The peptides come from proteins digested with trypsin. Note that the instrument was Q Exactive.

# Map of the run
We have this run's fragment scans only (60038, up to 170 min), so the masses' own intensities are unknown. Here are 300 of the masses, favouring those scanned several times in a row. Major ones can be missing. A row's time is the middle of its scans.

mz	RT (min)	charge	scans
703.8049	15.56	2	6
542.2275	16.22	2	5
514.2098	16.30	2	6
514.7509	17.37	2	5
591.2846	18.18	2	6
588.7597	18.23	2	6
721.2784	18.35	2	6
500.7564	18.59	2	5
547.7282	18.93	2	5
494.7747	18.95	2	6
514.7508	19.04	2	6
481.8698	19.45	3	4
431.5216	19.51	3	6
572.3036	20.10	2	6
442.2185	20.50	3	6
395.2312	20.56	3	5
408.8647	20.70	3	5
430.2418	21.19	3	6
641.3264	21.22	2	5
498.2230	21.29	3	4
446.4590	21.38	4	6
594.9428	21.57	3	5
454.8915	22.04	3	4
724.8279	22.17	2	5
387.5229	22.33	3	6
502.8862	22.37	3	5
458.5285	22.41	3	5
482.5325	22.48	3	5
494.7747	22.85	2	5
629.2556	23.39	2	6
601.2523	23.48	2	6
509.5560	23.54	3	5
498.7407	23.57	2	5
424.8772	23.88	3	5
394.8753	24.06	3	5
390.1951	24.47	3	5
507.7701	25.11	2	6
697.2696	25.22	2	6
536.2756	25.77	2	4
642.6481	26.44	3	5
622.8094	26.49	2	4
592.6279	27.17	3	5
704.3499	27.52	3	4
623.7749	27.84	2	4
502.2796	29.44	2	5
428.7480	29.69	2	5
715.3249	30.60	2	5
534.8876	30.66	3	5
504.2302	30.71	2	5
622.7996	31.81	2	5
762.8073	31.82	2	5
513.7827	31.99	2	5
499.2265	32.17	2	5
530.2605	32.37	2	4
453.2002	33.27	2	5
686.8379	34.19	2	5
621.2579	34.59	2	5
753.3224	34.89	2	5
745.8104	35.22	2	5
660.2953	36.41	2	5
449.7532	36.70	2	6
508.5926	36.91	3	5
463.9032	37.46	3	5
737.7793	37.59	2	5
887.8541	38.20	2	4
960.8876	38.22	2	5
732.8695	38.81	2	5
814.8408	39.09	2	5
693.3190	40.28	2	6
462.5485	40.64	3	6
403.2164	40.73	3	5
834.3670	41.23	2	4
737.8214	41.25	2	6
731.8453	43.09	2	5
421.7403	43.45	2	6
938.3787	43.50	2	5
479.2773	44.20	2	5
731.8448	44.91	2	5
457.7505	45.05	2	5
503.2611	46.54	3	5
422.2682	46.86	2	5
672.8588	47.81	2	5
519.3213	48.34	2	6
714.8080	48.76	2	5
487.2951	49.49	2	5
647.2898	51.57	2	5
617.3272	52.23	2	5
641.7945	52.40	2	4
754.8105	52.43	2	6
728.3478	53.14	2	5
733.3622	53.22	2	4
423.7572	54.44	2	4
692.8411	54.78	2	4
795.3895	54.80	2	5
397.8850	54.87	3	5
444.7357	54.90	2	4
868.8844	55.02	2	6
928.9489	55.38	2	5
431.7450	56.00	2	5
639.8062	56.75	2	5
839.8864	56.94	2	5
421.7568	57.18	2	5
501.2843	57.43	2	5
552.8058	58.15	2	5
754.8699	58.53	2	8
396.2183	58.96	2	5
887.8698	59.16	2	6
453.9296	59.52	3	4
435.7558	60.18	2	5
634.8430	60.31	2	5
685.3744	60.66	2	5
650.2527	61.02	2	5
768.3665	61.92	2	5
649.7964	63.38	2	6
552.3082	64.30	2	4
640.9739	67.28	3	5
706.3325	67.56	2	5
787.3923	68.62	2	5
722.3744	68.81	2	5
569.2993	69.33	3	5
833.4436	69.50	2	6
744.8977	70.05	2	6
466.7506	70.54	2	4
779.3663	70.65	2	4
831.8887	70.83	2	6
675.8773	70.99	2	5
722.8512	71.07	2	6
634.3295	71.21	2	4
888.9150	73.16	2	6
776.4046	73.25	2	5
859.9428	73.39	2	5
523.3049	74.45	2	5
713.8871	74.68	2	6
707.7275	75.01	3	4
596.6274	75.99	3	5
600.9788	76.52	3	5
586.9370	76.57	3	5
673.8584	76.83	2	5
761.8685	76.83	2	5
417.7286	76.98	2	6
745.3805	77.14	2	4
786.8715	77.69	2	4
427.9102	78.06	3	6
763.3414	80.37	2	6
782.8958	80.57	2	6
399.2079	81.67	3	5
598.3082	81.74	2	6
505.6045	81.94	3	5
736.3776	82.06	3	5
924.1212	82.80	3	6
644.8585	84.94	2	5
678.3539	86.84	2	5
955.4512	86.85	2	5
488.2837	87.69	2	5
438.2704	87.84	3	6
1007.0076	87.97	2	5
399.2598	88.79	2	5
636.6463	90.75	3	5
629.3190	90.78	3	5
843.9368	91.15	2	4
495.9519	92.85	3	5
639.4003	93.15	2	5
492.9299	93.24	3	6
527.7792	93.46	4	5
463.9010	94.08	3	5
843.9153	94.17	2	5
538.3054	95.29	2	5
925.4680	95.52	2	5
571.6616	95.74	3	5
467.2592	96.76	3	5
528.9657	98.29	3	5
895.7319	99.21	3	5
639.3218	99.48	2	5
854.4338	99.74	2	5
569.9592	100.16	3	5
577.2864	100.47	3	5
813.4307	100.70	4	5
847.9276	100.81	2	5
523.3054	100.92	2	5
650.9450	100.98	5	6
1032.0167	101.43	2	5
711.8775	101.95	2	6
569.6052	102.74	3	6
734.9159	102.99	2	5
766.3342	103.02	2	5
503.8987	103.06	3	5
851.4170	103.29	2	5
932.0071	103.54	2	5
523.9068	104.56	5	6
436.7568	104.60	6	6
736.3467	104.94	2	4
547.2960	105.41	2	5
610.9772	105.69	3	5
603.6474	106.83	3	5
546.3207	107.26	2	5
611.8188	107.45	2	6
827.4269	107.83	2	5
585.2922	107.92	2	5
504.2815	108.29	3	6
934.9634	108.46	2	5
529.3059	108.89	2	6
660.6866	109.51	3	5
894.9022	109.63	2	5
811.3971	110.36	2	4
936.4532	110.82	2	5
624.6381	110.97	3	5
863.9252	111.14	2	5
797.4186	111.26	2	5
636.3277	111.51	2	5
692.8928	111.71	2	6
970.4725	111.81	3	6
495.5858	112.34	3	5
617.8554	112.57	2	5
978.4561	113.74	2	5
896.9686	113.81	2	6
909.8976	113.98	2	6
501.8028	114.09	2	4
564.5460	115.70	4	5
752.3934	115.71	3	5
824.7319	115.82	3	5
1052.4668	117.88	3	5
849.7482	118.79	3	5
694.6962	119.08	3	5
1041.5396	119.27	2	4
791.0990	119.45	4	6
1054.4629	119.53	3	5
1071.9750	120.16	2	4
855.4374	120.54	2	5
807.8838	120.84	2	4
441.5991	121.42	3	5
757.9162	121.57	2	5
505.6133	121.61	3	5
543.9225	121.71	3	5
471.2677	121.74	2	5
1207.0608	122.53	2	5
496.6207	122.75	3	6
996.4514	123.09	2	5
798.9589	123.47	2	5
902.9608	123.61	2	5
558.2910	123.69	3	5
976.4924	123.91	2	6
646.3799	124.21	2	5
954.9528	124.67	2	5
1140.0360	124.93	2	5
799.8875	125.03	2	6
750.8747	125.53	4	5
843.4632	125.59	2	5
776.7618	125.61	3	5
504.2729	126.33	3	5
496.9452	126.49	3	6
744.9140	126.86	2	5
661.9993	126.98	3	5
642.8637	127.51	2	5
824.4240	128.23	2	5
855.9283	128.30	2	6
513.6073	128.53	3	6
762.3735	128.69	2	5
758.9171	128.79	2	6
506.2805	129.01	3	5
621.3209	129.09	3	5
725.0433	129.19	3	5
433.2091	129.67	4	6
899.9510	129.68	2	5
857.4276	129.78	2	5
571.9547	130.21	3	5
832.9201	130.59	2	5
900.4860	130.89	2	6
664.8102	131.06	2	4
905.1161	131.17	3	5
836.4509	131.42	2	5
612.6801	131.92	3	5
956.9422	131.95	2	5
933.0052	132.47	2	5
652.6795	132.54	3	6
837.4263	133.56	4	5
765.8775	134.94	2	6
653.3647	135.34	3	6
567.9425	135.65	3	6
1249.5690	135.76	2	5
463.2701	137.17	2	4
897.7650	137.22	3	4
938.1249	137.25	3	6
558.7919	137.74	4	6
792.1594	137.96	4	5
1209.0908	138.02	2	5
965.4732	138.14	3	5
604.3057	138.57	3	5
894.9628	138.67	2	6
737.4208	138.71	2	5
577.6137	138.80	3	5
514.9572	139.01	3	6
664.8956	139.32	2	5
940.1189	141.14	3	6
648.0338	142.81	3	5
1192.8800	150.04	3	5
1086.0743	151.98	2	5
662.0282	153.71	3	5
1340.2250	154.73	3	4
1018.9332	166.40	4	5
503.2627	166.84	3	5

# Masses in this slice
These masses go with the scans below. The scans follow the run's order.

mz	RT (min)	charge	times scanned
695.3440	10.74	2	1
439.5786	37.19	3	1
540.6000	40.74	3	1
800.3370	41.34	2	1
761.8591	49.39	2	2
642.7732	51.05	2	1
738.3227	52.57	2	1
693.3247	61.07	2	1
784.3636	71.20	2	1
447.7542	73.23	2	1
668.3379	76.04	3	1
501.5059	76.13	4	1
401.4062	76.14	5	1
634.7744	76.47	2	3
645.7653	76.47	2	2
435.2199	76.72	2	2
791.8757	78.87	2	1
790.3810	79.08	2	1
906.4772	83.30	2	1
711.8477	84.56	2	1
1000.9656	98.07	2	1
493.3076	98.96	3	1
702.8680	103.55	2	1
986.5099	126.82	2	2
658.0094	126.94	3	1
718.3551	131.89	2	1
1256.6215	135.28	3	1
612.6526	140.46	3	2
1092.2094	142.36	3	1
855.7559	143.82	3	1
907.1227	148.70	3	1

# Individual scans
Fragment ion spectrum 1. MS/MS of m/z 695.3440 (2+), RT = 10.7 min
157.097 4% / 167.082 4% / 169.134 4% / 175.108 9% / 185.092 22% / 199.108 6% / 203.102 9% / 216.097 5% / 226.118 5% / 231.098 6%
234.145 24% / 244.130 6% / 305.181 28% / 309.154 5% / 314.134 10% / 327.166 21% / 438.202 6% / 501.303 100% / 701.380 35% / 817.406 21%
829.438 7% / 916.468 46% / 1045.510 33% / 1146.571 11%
Explained peaks: 234.15 (y2) | 305.18 (y3) | 501.30 (y5) | 701.38 (y7) | 829.44 (y8) | 916.47 (y9) | 1045.51 (y10) | 1146.57 (y11) | 244.13 (b3) | 226.12 (b3-H2O) | 327.17 (b4-H2O) | 175.11 (int(TT-CO)) | 185.09 (int(TT-H2O)) | 203.10 (int(TT)) | 216.10 (int(SQ)) | 231.10 (int(TE))
Best match: AATTESQAEPVASK (almost certain, 99%)

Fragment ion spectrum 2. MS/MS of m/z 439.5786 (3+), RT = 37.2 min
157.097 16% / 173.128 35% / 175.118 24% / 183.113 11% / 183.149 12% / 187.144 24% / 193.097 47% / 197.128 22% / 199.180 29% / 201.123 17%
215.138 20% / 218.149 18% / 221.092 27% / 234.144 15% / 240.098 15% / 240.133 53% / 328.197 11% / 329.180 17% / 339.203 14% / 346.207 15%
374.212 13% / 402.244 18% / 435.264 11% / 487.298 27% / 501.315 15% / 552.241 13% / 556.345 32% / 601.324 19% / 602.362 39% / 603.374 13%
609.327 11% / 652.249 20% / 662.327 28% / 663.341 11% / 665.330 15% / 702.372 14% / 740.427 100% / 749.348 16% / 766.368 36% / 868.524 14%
Explained peaks: 218.15 (y2) | 346.21 (y3) | 556.35 (y5) | 740.43 (y7) | 868.52 (y8) | 609.33 (y11 2+) | 157.10 (b2) | 201.12 (y2-NH3) | 328.20 (y3-H2O) | 329.18 (y3-NH3) | 339.20 (int(PIQ))
Best match: VGYEKPSPIQAK (almost certain, 99%)

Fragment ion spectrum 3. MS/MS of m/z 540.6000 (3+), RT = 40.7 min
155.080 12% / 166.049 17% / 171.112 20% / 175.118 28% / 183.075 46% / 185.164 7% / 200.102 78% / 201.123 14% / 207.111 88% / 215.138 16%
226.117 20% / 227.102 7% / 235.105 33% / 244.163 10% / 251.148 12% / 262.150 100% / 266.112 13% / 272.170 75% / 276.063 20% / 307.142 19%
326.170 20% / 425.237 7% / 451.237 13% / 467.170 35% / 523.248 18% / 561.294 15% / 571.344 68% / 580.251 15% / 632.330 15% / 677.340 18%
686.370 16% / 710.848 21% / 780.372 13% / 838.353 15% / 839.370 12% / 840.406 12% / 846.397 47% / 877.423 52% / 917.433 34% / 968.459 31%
Explained peaks: 307.14 (y2) | 467.17 (y3) | 580.25 (y4) | 780.37 (y6) | 877.42 (y7) | 710.85 (y12 2+) | 200.10 (b2) | 840.41 (b8) | 183.08 (b2-NH3)
Best match: AQAQTDKPSLIC[Carbamidomethyl]C[Carbamidomethyl]K (highly likely, 90%)

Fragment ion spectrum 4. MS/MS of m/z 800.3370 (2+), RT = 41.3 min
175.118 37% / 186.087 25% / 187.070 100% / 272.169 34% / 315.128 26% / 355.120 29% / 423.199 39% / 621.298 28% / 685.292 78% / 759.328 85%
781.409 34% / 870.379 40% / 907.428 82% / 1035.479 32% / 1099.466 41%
Explained peaks: 175.12 (y1) | 423.20 (y3) | 685.29 (y5) | 870.38 (y7) | 1099.47 (y9) | 186.09 (b2) | 315.13 (b3) | 621.30 (y5-CH4SO) | 907.43 (y8-CH4SO) | 1035.48 (y9-CH4SO) | 355.12 (b4-NH3) | 187.07 (int(GE))
Best match: QGEGEQTNAFDTM[Oxidation]R (almost certain, 99%)

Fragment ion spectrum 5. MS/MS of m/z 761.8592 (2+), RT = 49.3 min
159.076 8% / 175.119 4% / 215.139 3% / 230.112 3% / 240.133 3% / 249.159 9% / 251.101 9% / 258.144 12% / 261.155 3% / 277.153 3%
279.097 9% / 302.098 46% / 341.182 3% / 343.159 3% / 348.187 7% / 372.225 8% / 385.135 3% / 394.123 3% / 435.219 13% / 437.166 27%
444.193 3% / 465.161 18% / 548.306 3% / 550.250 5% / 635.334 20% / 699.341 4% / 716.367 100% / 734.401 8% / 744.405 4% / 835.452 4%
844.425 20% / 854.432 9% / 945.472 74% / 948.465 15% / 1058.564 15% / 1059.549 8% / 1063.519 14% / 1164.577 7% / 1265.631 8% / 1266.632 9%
Explained peaks: 175.12 (y1) | 716.37 (y8) | 844.43 (y9) | 945.47 (y10) | 1058.56 (y11) | 302.10 (b3) | 465.16 (b4) | 699.34 (y8-NH3) | 159.08 (a2) | 437.17 (a4) | 215.14 (int(IT)) | 230.11 (int(TQ)) | 249.16 (int(YI-CO)) | 251.10 (int(DY-CO)) | 277.15 (int(YI)) | 279.10 (int(DY)) | 394.12 (int(DDY))
Best match: ADDYITQPTGAAGSR (highly likely, 90%)

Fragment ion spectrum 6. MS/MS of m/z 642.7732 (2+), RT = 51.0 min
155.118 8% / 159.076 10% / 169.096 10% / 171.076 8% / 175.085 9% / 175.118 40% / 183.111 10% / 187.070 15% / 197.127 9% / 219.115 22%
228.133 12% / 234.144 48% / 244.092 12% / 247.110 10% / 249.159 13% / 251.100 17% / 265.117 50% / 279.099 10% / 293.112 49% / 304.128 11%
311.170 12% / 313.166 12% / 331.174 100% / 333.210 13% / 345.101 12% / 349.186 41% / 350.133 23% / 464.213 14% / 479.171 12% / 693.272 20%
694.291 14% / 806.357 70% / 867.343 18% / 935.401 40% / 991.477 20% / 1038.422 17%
Explained peaks: 349.19 (y2) | 464.21 (y3) | 693.27 (y5) | 806.36 (y6) | 935.40 (y7) | 187.07 (b2) | 350.13 (b3) | 479.17 (b4) | 331.17 (y2-H2O) | 159.08 (a2) | 345.10 (int(NDD))
Best match: ADYEINDDW[Oxidation]K (more likely than not, 75%); another sequence or form (less likely, 25%)

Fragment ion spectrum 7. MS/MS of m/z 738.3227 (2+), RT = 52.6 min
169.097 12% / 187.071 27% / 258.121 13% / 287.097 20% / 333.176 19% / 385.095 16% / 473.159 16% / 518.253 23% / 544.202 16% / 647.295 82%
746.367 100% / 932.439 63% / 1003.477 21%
Explained peaks: 333.18 (y3) | 518.25 (y5) | 647.30 (y6) | 746.37 (y7) | 932.44 (y8) | 1003.48 (y9) | 187.07 (b2) | 473.16 (b5) | 544.20 (b6) | 258.12 (int(AW)) | 287.10 (int(DNG))
Best match: ADNGDAWVEANGEK (almost certain, 99%)

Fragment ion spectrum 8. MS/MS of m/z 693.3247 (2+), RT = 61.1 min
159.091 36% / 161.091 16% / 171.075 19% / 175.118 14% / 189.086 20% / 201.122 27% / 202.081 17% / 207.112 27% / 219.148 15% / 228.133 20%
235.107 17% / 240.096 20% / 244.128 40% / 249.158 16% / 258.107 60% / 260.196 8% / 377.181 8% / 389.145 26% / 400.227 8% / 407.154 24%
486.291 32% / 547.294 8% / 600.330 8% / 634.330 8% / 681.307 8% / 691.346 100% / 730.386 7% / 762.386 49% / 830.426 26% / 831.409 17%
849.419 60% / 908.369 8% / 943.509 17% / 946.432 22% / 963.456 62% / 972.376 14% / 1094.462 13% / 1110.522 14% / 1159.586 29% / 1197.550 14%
Explained peaks: 244.13 (y2) | 400.23 (y3) | 547.29 (y4) | 634.33 (y5) | 691.35 (y6) | 762.39 (y7) | 849.42 (y8) | 963.46 (y9) | 1110.52 (y10) | 1197.55 (y11) | 189.09 (b2) | 831.41 (y8-H2O) | 946.43 (y9-NH3) | 171.08 (b2-H2O) | 258.11 (b3-H2O) | 161.09 (a2) | 202.08 (int(NS)) | 207.11 (int(SF-CO)) | 235.11 (int(SF))
Best match: STSFNSAGSFRPQ (almost certain, 99%)

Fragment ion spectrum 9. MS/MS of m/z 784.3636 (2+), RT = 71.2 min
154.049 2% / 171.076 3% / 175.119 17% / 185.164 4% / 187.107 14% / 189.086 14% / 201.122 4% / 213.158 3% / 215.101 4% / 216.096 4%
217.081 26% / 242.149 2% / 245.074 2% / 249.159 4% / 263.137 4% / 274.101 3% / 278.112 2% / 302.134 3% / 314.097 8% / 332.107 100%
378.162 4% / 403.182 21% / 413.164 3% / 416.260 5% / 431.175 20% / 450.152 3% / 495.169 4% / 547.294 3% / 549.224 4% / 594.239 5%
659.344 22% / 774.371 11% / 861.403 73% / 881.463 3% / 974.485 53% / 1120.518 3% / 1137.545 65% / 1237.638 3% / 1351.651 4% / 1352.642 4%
Explained peaks: 175.12 (y1) | 416.26 (y3) | 659.34 (y5) | 774.37 (y6) | 861.40 (y7) | 974.49 (y8) | 1137.55 (y9) | 1351.65 (y11) | 217.08 (b2) | 332.11 (b3) | 431.18 (b4) | 594.24 (b5) | 1120.52 (y9-NH3) | 314.10 (b3-H2O) | 413.16 (b4-H2O) | 189.09 (a2) | 403.18 (a4) | 187.11 (int(DV-CO)) | 201.12 (int(IS)) | 215.10 (int(DV)) | 242.15 (int(LQ)) | 245.07 (int(ED)) | 263.14 (int(VY)) | 378.16 (int(DVY))
Best match: SEDVYISDNELQR (almost certain, 99%)

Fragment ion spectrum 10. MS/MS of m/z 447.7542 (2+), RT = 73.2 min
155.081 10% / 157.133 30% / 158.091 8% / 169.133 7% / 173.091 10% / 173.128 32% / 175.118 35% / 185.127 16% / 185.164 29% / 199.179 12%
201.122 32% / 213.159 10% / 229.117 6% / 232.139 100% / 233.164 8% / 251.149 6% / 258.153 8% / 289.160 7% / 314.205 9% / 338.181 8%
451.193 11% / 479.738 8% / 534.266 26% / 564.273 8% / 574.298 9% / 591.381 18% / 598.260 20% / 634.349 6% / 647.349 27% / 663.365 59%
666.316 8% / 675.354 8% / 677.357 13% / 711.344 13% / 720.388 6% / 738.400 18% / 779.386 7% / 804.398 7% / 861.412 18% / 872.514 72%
Explained peaks: 175.12 (y1) | 232.14 (y2) | 201.12 (b2) | 314.21 (b3) | 663.37 (b6) | 720.39 (b7) | 158.09 (y1-NH3) | 451.19 (y4-NH3) | 564.27 (y5-NH3) | 677.36 (y6-NH3) | 173.13 (a2) | 185.16 (int(LV-CO)) | 213.16 (int(LV))
Best match: SLILVDGR, carrying a sodium ion in place of a proton (+21.982 Da) at an undetermined site (highly likely, 90%)

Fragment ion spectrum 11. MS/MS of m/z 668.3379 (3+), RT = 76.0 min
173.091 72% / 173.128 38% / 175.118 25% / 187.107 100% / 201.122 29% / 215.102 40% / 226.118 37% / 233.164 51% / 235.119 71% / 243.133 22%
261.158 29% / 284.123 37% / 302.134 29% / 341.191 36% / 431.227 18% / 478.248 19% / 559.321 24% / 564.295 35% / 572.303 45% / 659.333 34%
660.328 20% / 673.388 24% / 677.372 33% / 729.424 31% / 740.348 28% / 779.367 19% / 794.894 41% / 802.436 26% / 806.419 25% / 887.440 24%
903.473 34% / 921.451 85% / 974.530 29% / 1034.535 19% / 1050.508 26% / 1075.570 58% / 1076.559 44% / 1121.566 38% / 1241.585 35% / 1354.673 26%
Explained peaks: 341.19 (y3) | 478.25 (y4) | 740.35 (y6) | 1241.59 (y11) | 1354.67 (y12) | 794.89 (y14 2+) | 173.09 (b2) | 187.11 (y2-NH3) | 284.12 (int(AET-H2O)) | 302.13 (int(AET))
Best match: TALEPHISAETLDFHHGK (highly likely, 85%); TAELPHISAETLDFHHGK (less likely, 5%)

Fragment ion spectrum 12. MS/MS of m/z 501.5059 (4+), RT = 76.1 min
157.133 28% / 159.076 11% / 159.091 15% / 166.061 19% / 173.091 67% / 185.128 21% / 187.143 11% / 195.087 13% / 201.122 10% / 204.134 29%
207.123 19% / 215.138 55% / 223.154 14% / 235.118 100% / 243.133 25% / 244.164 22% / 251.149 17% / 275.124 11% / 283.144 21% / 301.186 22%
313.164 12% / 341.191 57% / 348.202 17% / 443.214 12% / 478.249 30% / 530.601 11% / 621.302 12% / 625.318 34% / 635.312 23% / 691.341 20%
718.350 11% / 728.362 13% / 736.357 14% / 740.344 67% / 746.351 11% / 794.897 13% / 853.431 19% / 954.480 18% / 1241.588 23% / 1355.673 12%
The same neutral mass as scan 11, in a different charge state and at about the same time. Recurring here: scan 11's b2, y3, y4, y6, y11 and y14 2+.
Explained peaks: 204.13 (y2) | 341.19 (y3) | 478.25 (y4) | 625.32 (y5) | 313.16 (y5 2+) | 740.34 (y6) | 853.43 (y7) | 954.48 (y8) | 1241.59 (y11) | 621.30 (y11 2+) | 794.90 (y14 2+) | 173.09 (b2) | 348.20 (int(PHI)) | 635.31 (int(PHISAE))
Best match: TALEPHISAETLDFHHGK (almost certain, 99%)

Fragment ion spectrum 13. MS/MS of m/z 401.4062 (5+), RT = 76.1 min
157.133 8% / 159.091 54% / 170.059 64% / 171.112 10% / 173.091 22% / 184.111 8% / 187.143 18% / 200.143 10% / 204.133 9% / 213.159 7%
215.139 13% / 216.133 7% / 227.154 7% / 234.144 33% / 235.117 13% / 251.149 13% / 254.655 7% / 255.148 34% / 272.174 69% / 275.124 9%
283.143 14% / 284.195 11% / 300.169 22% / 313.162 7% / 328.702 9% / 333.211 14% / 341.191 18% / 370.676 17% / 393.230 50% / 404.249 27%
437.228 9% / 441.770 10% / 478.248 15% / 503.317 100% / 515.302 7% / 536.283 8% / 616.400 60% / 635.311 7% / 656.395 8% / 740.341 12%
The same neutral mass as scan 12, at another charge and at about the same time. Recurring here: that scan's b2, y2, y3, y4, y5 2+ and y6.
Explained peaks: 204.13 (y2) | 341.19 (y3) | 478.25 (y4) | 313.16 (y5 2+) | 740.34 (y6) | 370.68 (y6 2+) | 173.09 (b2)
Best match: TALEPHISAETLDFHHGK (highly likely, 90%)

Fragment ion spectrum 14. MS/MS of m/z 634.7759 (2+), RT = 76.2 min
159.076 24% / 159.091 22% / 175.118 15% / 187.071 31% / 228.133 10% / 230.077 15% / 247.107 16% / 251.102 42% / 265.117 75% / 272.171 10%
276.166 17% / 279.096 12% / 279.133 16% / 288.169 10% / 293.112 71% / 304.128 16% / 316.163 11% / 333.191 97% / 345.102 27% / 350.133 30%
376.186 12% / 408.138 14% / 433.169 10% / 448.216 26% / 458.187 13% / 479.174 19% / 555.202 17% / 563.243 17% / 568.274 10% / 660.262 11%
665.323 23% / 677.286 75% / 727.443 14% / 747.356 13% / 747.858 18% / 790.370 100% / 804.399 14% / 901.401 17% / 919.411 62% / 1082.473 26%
Explained peaks: 333.19 (y2) | 448.22 (y3) | 563.24 (y4) | 677.29 (y5) | 790.37 (y6) | 919.41 (y7) | 1082.47 (y8) | 187.07 (b2) | 350.13 (b3) | 479.17 (b4) | 316.16 (y2-NH3) | 660.26 (y5-NH3) | 901.40 (y7-H2O) | 159.08 (a2) | 228.13 (int(IN)) | 230.08 (int(ND)) | 251.10 (int(DY-CO)) | 265.12 (int(YE-CO)) | 279.10 (int(DY)) | 293.11 (int(YE)) | 345.10 (int(NDD)) | 408.14 (int(DYE)) | 458.19 (int(INDD)) | 159.09 (Imm-W)
Best match: ADYEINDDWK (almost certain, 99%)

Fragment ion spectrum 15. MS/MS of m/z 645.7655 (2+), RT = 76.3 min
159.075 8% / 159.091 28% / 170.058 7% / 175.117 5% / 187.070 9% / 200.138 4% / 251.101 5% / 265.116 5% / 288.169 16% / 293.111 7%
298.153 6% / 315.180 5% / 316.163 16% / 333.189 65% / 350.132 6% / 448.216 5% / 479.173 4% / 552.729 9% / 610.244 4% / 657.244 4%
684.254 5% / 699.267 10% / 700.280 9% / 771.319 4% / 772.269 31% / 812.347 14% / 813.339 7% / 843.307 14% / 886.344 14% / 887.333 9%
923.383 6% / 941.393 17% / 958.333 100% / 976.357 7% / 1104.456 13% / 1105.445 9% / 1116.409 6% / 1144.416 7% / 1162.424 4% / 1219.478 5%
Against scan 14, this peptide measures about 21.98 Da heavier. Recurring here: that scan's b2, b3, b4, y2 and y3. Moved by the same mass: that scan's y5 to 699.27, y6 to 812.35, y7 to 941.39, y8 to 1104.46.
Explained peaks: 333.19 (y2) | 448.22 (y3) | 699.27 (y5) | 812.35 (y6) | 941.39 (y7) | 1104.46 (y8) | 552.73 (y8 2+) | 1219.48 (y9) | 610.24 (y9 2+) | 187.07 (b2) | 350.13 (b3) | 479.17 (b4) | 843.31 (b7) | 958.33 (b8) | 1144.42 (b9) | 315.18 (y2-H2O) | 316.16 (y2-NH3) | 923.38 (y7-H2O) | 159.08 (a2) | 1116.41 (a9) | 265.12 (int(YE-CO)) | 293.11 (int(YE)) | 159.09 (Imm-W)
Best match: ADYEINDDWK plus a sodium ion in place of a proton (+21.982 Da), site not determined (highly likely, 90%)

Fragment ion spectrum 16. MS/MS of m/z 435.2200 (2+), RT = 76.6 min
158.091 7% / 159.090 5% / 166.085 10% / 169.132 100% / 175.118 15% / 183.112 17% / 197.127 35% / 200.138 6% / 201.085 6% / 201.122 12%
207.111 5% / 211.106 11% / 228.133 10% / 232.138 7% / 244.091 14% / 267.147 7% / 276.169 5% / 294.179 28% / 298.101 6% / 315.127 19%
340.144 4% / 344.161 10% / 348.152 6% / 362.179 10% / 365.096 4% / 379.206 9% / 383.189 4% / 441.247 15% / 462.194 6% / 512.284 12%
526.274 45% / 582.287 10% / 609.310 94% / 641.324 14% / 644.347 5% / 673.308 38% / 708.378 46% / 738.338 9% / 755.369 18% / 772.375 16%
Explained peaks: 175.12 (y1) | 232.14 (y2) | 379.21 (y3) | 526.27 (y4) | 673.31 (y5) | 772.38 (y6) | 197.13 (b2) | 344.16 (b3) | 158.09 (y1-NH3) | 362.18 (y3-NH3) | 609.31 (y5-CH4SO) | 708.38 (y6-CH4SO) | 169.13 (a2)
Best match: PVM[Oxidation]FFGR (almost certain, 99%)

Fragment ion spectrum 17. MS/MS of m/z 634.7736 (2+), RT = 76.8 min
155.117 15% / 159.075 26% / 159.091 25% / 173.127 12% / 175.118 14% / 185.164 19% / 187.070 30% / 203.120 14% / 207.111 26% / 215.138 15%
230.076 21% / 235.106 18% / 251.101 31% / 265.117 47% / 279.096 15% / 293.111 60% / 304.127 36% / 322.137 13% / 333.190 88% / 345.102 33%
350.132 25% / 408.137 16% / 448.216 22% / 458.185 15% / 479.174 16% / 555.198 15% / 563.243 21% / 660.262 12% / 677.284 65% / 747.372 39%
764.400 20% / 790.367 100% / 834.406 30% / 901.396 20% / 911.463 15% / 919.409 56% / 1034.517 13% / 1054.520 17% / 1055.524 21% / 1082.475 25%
The same precursor as scan 14. The peaks in common include scan 14's b4, y2, y3, y4, y5, y6, y7 and y8.
Explained peaks: 333.19 (y2) | 448.22 (y3) | 563.24 (y4) | 677.28 (y5) | 790.37 (y6) | 919.41 (y7) | 1082.48 (y8) | 187.07 (b2) | 350.13 (b3) | 479.17 (b4) | 660.26 (y5-NH3) | 901.40 (y7-H2O) | 159.08 (a2) | 322.14 (a3) | 230.08 (int(ND)) | 251.10 (int(DY-CO)) | 265.12 (int(YE-CO)) | 279.10 (int(DY)) | 293.11 (int(YE)) | 345.10 (int(NDD)) | 408.14 (int(DYE)) | 458.19 (int(INDD)) | 159.09 (Imm-W)
Best match: ADYEINDDWK (almost certain, 99%)

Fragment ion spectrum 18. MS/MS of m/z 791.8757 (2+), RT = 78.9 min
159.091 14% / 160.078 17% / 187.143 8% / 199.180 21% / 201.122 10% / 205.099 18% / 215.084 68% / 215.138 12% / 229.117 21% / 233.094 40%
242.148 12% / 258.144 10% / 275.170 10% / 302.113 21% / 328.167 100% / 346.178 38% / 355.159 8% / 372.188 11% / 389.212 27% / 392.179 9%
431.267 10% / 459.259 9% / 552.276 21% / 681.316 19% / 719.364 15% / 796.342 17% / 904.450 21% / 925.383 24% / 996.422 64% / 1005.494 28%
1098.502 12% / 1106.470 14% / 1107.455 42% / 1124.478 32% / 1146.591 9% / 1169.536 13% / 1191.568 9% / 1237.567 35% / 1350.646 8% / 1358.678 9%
Explained peaks: 719.36 (y7) | 904.45 (y9) | 1005.49 (y10) | 1191.57 (y11) | 229.12 (b2) | 392.18 (b3) | 201.12 (a2) | 159.09 (Imm-W)
Best match: VEYWTGQGASLSER (highly likely, 90%)

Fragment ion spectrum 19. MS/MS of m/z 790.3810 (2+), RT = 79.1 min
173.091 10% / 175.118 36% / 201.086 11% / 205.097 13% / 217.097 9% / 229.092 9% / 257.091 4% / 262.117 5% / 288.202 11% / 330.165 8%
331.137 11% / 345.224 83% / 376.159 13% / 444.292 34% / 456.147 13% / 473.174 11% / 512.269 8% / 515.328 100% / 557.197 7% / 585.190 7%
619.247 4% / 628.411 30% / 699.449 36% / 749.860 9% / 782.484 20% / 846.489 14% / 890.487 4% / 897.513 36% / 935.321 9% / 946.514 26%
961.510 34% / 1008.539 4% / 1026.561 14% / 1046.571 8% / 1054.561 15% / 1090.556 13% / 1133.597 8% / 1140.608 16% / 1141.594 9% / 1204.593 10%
Explained peaks: 175.12 (y1) | 288.20 (y2) | 345.22 (y3) | 444.29 (y4) | 515.33 (y5) | 628.41 (y6) | 699.45 (y7) | 846.49 (y8) | 961.51 (y9) | 1090.56 (y10) | 1204.59 (y11) | 205.10 (b2) | 262.12 (b3) | 376.16 (b4) | 619.25 (b6) | 782.48 (y8-CH4SO) | 897.51 (y9-CH4SO) | 1026.56 (y10-CH4SO) | 473.17 (b5-NH3) | 935.32 (b9-NH3) | 229.09 (int(NN))
Best match: FGGNNEDM[Oxidation]AIAVGIR (almost certain, 99%)

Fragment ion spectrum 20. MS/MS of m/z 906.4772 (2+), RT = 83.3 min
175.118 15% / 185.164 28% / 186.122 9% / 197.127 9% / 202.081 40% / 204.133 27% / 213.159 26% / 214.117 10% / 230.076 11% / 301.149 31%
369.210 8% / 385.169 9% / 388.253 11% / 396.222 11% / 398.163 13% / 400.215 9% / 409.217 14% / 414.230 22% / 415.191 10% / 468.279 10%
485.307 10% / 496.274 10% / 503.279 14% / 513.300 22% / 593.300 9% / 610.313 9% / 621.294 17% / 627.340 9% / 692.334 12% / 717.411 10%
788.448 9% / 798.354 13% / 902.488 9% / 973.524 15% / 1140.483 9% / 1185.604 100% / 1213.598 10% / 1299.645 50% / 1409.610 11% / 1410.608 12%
Explained peaks: 204.13 (y2) | 388.25 (y4) | 503.28 (y5) | 717.41 (y7) | 788.45 (y8) | 902.49 (y9) | 973.52 (y10) | 1185.60 (y12) | 593.30 (y12 2+) | 1299.65 (y13) | 213.16 (b2) | 414.23 (b4) | 513.30 (b5) | 627.34 (b6) | 186.12 (y2-H2O) | 396.22 (b4-H2O) | 496.27 (b5-NH3) | 610.31 (b6-NH3) | 185.16 (a2) | 485.31 (a5) | 202.08 (int(SN)) | 214.12 (int(NV)) | 301.15 (int(VSN)) | 398.16 (int(NPDA)) | 400.22 (int(VSNV)) | 415.19 (int(SNVN))
Best match: LVSNVNPDANATIDAIGK (almost certain, 99%)

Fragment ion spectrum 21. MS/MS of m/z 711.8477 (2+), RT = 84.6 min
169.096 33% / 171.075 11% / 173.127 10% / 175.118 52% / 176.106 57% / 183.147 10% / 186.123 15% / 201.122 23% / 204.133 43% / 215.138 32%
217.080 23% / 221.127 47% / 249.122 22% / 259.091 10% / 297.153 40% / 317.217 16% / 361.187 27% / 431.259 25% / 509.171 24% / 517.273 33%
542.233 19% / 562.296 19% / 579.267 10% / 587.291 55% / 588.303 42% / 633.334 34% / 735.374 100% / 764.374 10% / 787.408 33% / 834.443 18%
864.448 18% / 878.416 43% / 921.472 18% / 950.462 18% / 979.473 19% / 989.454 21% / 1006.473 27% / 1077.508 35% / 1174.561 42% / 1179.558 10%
Explained peaks: 204.13 (y2) | 317.22 (y3) | 431.26 (y4) | 562.30 (y5) | 633.33 (y6) | 764.37 (y7) | 878.42 (y8) | 1006.47 (y9) | 1077.51 (y10) | 1174.56 (y11) | 249.12 (b2) | 186.12 (y2-H2O) | 989.45 (y9-NH3) | 579.27 (y11-NH3 2+) | 221.13 (a2) | 297.15 (int(PAQ)) | 542.23 (int(PAQNM))
Best match: FTPAQNMAMNLGK (almost certain, 99%)

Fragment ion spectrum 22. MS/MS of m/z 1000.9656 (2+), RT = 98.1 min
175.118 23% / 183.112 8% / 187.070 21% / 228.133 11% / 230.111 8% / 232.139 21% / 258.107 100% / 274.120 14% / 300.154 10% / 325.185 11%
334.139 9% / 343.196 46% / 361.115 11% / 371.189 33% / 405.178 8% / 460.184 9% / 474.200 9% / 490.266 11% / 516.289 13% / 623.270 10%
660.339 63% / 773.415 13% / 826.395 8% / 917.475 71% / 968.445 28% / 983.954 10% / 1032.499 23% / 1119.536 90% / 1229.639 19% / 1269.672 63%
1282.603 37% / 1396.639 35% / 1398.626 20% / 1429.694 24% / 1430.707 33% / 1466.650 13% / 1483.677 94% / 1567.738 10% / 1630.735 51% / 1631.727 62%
Explained peaks: 175.12 (y1) | 232.14 (y2) | 516.29 (y5) | 660.34 (y7) | 773.42 (y8) | 917.48 (y10) | 1032.50 (y11) | 1119.54 (y12) | 1282.60 (y13) | 1396.64 (y14) | 1483.68 (y15) | 1630.74 (y16) | 187.07 (b2) | 258.11 (b3) | 371.19 (b4) | 1398.63 (b14) | 1466.65 (y15-NH3) | 230.11 (a3) | 343.20 (a4) | 228.13 (int(NL)) | 300.15 (int(DAI)) | 1631.73 (y16 13C)
Best match: ADAIFSNYSDGSLGSGNLGR (almost certain, 99%)

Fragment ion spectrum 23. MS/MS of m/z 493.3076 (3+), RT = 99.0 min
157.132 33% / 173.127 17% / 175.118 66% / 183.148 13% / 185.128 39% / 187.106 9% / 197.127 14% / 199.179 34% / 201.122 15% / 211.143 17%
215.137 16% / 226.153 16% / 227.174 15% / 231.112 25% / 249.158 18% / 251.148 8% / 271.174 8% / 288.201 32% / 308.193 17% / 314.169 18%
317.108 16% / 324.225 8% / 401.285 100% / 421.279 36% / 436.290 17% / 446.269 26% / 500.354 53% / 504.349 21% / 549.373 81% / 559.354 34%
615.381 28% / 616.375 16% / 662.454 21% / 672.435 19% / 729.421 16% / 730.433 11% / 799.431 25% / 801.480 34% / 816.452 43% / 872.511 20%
Explained peaks: 175.12 (y1) | 288.20 (y2) | 401.29 (y3) | 500.35 (y4) | 615.38 (y5) | 308.19 (y5 2+) | 729.42 (y6) | 816.45 (y7) | 226.15 (b2) | 436.29 (b4) | 549.37 (b5) | 662.45 (b6) | 271.17 (y2-NH3) | 799.43 (y7-NH3) | 173.13 (int(IS-CO)) | 183.15 (int(PL-CO)) | 199.18 (int(LL-CO)) | 201.12 (int(IS)) | 211.14 (int(PL)) | 227.17 (int(LL)) | 317.11 (int(SND)) | 324.23 (int(PLL)) | 421.28 (int(PPLL))
Best match: KPPLLISNDVILR (almost certain, 99%)

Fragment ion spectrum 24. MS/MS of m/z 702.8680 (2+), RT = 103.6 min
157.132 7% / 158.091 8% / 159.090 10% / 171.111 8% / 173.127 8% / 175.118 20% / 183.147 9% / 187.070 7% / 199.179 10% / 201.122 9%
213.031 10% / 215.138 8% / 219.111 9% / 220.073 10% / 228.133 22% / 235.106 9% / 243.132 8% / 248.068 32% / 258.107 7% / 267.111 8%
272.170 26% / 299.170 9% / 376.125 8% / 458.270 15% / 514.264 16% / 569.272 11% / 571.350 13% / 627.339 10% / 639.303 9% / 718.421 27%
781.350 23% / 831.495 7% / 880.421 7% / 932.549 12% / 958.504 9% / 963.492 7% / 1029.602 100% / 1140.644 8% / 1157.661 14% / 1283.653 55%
Explained peaks: 175.12 (y1) | 272.17 (y2) | 458.27 (y4) | 571.35 (y5) | 718.42 (y6) | 831.50 (y7) | 932.55 (y8) | 1029.60 (y9) | 1157.66 (y10) | 248.07 (b2) | 376.13 (b3) | 158.09 (y1-NH3) | 1140.64 (y10-NH3) | 220.07 (a2) | 173.13 (int(IS-CO)) | 201.12 (int(IS)) | 215.14 (int(TL))
Best match: SC[Carbamidomethyl]QPTLFISVPR (almost certain, 99%)

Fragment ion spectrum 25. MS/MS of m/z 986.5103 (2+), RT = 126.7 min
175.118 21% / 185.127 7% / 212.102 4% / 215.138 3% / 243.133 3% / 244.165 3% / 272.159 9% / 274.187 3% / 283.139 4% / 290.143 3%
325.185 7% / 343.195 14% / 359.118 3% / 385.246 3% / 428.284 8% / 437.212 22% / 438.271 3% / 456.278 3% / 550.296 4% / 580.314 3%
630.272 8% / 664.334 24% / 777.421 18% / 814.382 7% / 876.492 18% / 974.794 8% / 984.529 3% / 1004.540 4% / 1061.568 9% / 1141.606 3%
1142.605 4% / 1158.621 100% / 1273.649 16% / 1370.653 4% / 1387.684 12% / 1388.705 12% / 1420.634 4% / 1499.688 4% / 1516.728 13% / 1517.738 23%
Explained peaks: 175.12 (y1) | 290.14 (y2) | 437.21 (y3) | 550.30 (y4) | 664.33 (y5) | 777.42 (y6) | 876.49 (y7) | 1004.54 (y8) | 1061.57 (y9) | 1158.62 (y10) | 1273.65 (y11) | 1387.68 (y12) | 1516.73 (y13) | 185.13 (b2) | 343.20 (b4) | 456.28 (b5) | 814.38 (b8) | 1141.61 (y10-NH3) | 1370.65 (y12-NH3) | 1499.69 (y13-NH3) | 325.19 (b4-H2O) | 438.27 (b5-H2O) | 428.28 (a5) | 215.14 (int(IE-CO)) | 243.13 (int(IE)) | 272.16 (int(TGI)) | 283.14 (int(PGQ)) | 359.12 (int(END)) | 1142.61 (y10-NH3 13C) | 1517.74 (y13 13C)
Best match: LATGIENDPGQVINIFDR (almost certain, 99%)

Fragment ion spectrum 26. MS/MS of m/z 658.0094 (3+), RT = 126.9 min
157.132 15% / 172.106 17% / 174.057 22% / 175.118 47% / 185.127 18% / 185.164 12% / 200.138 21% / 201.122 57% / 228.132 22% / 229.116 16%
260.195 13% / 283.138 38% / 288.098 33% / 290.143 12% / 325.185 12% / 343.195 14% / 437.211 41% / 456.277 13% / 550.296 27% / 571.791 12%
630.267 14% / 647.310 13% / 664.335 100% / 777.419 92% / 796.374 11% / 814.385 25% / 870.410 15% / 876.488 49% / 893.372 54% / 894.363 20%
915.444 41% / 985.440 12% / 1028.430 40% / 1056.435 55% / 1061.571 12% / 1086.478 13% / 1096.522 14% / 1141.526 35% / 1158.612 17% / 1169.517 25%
Same neutral mass as scan 25, at another charge and at about the same time. Recurring here: that scan's y2, y3, y4, y5, y6, y7, y9 and y10.
Explained peaks: 175.12 (y1) | 290.14 (y2) | 437.21 (y3) | 550.30 (y4) | 664.34 (y5) | 777.42 (y6) | 876.49 (y7) | 1061.57 (y9) | 1158.61 (y10) | 185.13 (b2) | 343.20 (b4) | 456.28 (b5) | 814.39 (b8) | 1096.52 (b11) | 647.31 (y5-NH3) | 325.19 (b4-H2O) | 796.37 (b8-H2O) | 157.13 (a2) | 200.14 (int(QV-CO)) | 228.13 (int(QV)) | 283.14 (int(PGQ))
Best match: LATGIENDPGQVINIFDR (almost certain, 99%)

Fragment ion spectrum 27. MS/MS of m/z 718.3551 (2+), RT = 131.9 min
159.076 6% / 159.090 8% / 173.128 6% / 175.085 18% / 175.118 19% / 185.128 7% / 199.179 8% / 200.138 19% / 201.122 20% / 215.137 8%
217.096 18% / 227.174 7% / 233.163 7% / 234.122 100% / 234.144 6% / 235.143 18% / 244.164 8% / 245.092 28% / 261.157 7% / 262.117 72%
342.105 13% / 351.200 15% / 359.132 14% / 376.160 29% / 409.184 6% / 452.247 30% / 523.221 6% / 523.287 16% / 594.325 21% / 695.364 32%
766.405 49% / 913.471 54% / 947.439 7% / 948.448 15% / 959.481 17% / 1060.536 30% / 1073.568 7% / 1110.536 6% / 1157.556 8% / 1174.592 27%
Explained peaks: 351.20 (y3) | 452.25 (y4) | 523.29 (y5) | 594.33 (y6) | 695.36 (y7) | 766.41 (y8) | 913.47 (y9) | 1060.54 (y10) | 1174.59 (y11) | 262.12 (b2) | 376.16 (b3) | 523.22 (b4) | 1157.56 (y11-NH3) | 245.09 (b2-NH3) | 359.13 (b3-NH3) | 234.12 (a2) | 159.08 (int(TG)) | 409.18 (int(FNF))
Best match: NFNFFATAATGFK (almost certain, 99%)

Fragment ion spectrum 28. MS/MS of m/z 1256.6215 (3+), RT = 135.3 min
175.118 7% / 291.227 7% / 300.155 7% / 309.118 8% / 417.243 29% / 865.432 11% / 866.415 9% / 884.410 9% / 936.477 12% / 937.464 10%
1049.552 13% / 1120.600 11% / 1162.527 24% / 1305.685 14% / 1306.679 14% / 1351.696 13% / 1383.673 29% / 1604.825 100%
Explained peaks: 175.12 (y1) | 417.24 (y3) | 865.43 (y7) | 936.48 (y8) | 1049.55 (y9) | 1120.60 (y10) | 1305.69 (y12) | 1604.83 (y15) | 1383.67 (y24 2+) | 884.41 (b11-H2O) | 300.16 (int(DIA)) | 1306.68 (y12 13C)
Best match: GAGSAGTTDIAVPIYHNNM[Oxidation]YLPTTGQALAGYLDIER via the M+1 peak (more likely than not, 65%); GAGSAGTTDIAVPIYH[Oxidation]NNMYLPTTGQALAGYLDIER via the M+1 peak (less likely, 15%); GAGSAGTTDIAVP[Oxidation]IYHNNMYLPTTGQALAGYLDIER via the M+1 peak (less likely, 10%)

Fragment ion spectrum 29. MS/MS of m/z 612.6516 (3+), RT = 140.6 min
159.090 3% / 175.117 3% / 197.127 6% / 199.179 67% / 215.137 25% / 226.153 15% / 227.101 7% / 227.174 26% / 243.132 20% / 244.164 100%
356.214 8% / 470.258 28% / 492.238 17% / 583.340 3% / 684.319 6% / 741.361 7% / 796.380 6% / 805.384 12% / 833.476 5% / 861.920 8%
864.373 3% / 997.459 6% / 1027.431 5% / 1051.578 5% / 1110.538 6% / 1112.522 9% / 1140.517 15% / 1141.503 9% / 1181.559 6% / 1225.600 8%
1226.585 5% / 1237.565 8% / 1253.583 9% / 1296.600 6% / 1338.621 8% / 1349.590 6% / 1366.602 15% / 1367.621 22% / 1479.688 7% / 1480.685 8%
Explained peaks: 244.16 (y2) | 470.26 (y4) | 583.34 (y5) | 997.46 (y8) | 1110.54 (y9) | 1181.56 (y10) | 1296.60 (y11) | 1367.62 (y12) | 684.32 (y12 2+) | 805.38 (y14 2+) | 861.92 (y15 2+) | 227.17 (b2) | 356.21 (b3) | 1253.58 (b11) | 226.15 (y2-H2O) | 796.38 (y14-H2O 2+) | 199.18 (a2) | 1225.60 (a11) | 215.14 (int(LE-CO)) | 227.10 (int(PE)) | 243.13 (int(LE))
Best match: ILELADALDNYIPEPK, carrying a sodium ion in place of a proton (+21.982 Da) at an undetermined site (highly likely, 90%)

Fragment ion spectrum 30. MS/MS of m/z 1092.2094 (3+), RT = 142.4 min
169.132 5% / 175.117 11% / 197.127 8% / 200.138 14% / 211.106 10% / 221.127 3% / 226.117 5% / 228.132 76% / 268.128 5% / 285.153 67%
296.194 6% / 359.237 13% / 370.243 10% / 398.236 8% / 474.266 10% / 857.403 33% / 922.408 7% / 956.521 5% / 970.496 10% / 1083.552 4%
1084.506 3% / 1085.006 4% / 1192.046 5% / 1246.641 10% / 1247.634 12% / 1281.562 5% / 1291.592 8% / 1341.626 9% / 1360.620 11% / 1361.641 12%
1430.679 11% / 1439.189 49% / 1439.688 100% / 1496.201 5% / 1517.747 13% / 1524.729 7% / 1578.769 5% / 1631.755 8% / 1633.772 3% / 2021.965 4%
Explained peaks: 175.12 (y1) | 359.24 (y3) | 474.27 (y4) | 857.40 (y8) | 970.50 (y9) | 1246.64 (y11) | 1517.75 (y14) | 1291.59 (y24 2+) | 1439.19 (y27 2+) | 228.13 (b2) | 285.15 (b3) | 398.24 (b4) | 1430.68 (y27-NH3 2+) | 211.11 (b2-NH3) | 268.13 (b3-NH3) | 200.14 (a2) | 370.24 (a4) | 169.13 (int(PV-CO)) | 197.13 (int(PV)) | 296.19 (int(PVV)) | 1247.63 (y11 13C) | 1439.69 (y27 2+ 13C)
Best match: NLGIPVVSIVDTNSNPDGVDYIIPGNDDAIR + a sodium ion in place of a proton (+21.982 Da) (site open) (about even, 40%); another sequence or form (about even, 60%)

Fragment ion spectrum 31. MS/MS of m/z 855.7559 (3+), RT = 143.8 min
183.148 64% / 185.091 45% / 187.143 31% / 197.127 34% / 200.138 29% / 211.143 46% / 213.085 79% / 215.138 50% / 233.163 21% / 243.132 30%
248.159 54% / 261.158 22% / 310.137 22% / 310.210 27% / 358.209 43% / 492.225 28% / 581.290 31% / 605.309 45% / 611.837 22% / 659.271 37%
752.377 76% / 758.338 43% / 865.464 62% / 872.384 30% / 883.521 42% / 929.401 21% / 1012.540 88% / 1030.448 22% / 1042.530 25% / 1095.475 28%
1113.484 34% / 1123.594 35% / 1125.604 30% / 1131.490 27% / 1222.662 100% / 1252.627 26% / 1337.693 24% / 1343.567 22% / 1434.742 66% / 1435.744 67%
Explained peaks: 248.16 (y2) | 492.23 (y4) | 605.31 (y5) | 752.38 (y6) | 865.46 (y7) | 1012.54 (y8) | 1125.60 (y9) | 1222.66 (y10) | 611.84 (y10 2+) | 1337.69 (y11) | 1434.74 (y12) | 659.27 (b6) | 758.34 (b7) | 872.38 (b8) | 929.40 (b9) | 1030.45 (b10) | 1131.49 (b11) | 1343.57 (b13) | 1113.48 (b11-H2O) | 183.15 (int(PL-CO)) | 185.09 (int(PD-CO)) | 211.14 (int(PL)) | 213.09 (int(PD)) | 215.14 (int(LE-CO)) | 233.16 (int(LF-CO)) | 243.13 (int(LE)) | 261.16 (int(LF)) | 310.14 (int(PDP)) | 358.21 (int(PLF)) | 1435.74 (y12 13C)
Best match: ATFSHDVNGTTPDPLFLFLEDTK (almost certain, 99%)

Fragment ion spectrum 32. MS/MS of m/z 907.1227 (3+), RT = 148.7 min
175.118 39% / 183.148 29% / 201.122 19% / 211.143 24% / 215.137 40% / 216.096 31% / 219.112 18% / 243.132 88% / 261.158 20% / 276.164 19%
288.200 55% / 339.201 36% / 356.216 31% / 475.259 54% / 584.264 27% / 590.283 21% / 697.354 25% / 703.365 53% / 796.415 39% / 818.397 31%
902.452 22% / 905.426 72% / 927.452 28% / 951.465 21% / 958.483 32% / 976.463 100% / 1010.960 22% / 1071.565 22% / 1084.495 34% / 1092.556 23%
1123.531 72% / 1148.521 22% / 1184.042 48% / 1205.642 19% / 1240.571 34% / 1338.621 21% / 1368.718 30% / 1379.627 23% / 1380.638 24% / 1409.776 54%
Explained peaks: 276.16 (y4 2+) | 951.47 (y8) | 1379.63 (y13) | 584.26 (b6) | 697.35 (b7) | 796.42 (b8) | 927.45 (b9) | 1380.64 (y13 13C)
Best match: DPATQAIVMIGEIGGNAEEEAAQYIK via the M+1 peak (more likely than not, 80%); another sequence or form (less likely, 20%)

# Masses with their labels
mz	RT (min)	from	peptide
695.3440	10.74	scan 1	AATTESQAEPVASK
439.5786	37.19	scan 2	VGYEKPSPIQAK
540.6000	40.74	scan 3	AQAQTDKPSLIC[Carbamidomethyl]C[Carbamidomethyl]K
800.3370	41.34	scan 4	QGEGEQTNAFDTM[Oxidation]R
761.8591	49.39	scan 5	ADDYITQPTGAAGSR
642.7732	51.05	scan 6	ADYEINDDW[Oxidation]K (uncertain)
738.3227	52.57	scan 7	ADNGDAWVEANGEK
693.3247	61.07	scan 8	STSFNSAGSFRPQ
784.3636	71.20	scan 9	SEDVYISDNELQR
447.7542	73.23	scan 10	SLILVDGR with a sodium ion in place of a proton (+21.982 Da) (unlocalised)
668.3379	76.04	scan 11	TALEPHISAETLDFHHGK
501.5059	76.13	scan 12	TALEPHISAETLDFHHGK
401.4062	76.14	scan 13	TALEPHISAETLDFHHGK
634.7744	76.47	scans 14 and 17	ADYEINDDWK
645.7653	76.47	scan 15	ADYEINDDWK and a sodium ion in place of a proton (+21.982 Da), position not fixed by the fragments
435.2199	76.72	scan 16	PVM[Oxidation]FFGR
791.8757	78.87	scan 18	VEYWTGQGASLSER
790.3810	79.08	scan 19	FGGNNEDM[Oxidation]AIAVGIR
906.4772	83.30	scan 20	LVSNVNPDANATIDAIGK
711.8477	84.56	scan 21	FTPAQNMAMNLGK
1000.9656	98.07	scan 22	ADAIFSNYSDGSLGSGNLGR
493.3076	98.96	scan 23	KPPLLISNDVILR
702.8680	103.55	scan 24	SC[Carbamidomethyl]QPTLFISVPR
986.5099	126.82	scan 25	LATGIENDPGQVINIFDR
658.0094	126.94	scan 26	LATGIENDPGQVINIFDR
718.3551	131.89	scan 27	NFNFFATAATGFK
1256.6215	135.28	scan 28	GAGSAGTTDIAVPIYHNNM[Oxidation]YLPTTGQALAGYLDIER via the M+1 peak (site uncertain)
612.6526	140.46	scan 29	ILELADALDNYIPEPK with a sodium ion in place of a proton (+21.982 Da) (unlocalised)
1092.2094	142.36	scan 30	NLGIPVVSIVDTNSNPDGVDYIIPGNDDAIR plus a sodium ion in place of a proton (+21.982 Da), site not determined (only a guess)
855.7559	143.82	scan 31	ATFSHDVNGTTPDPLFLFLEDTK
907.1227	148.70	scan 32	DPATQAIVMIGEIGGNAEEEAAQYIK via the M+1 peak (uncertain)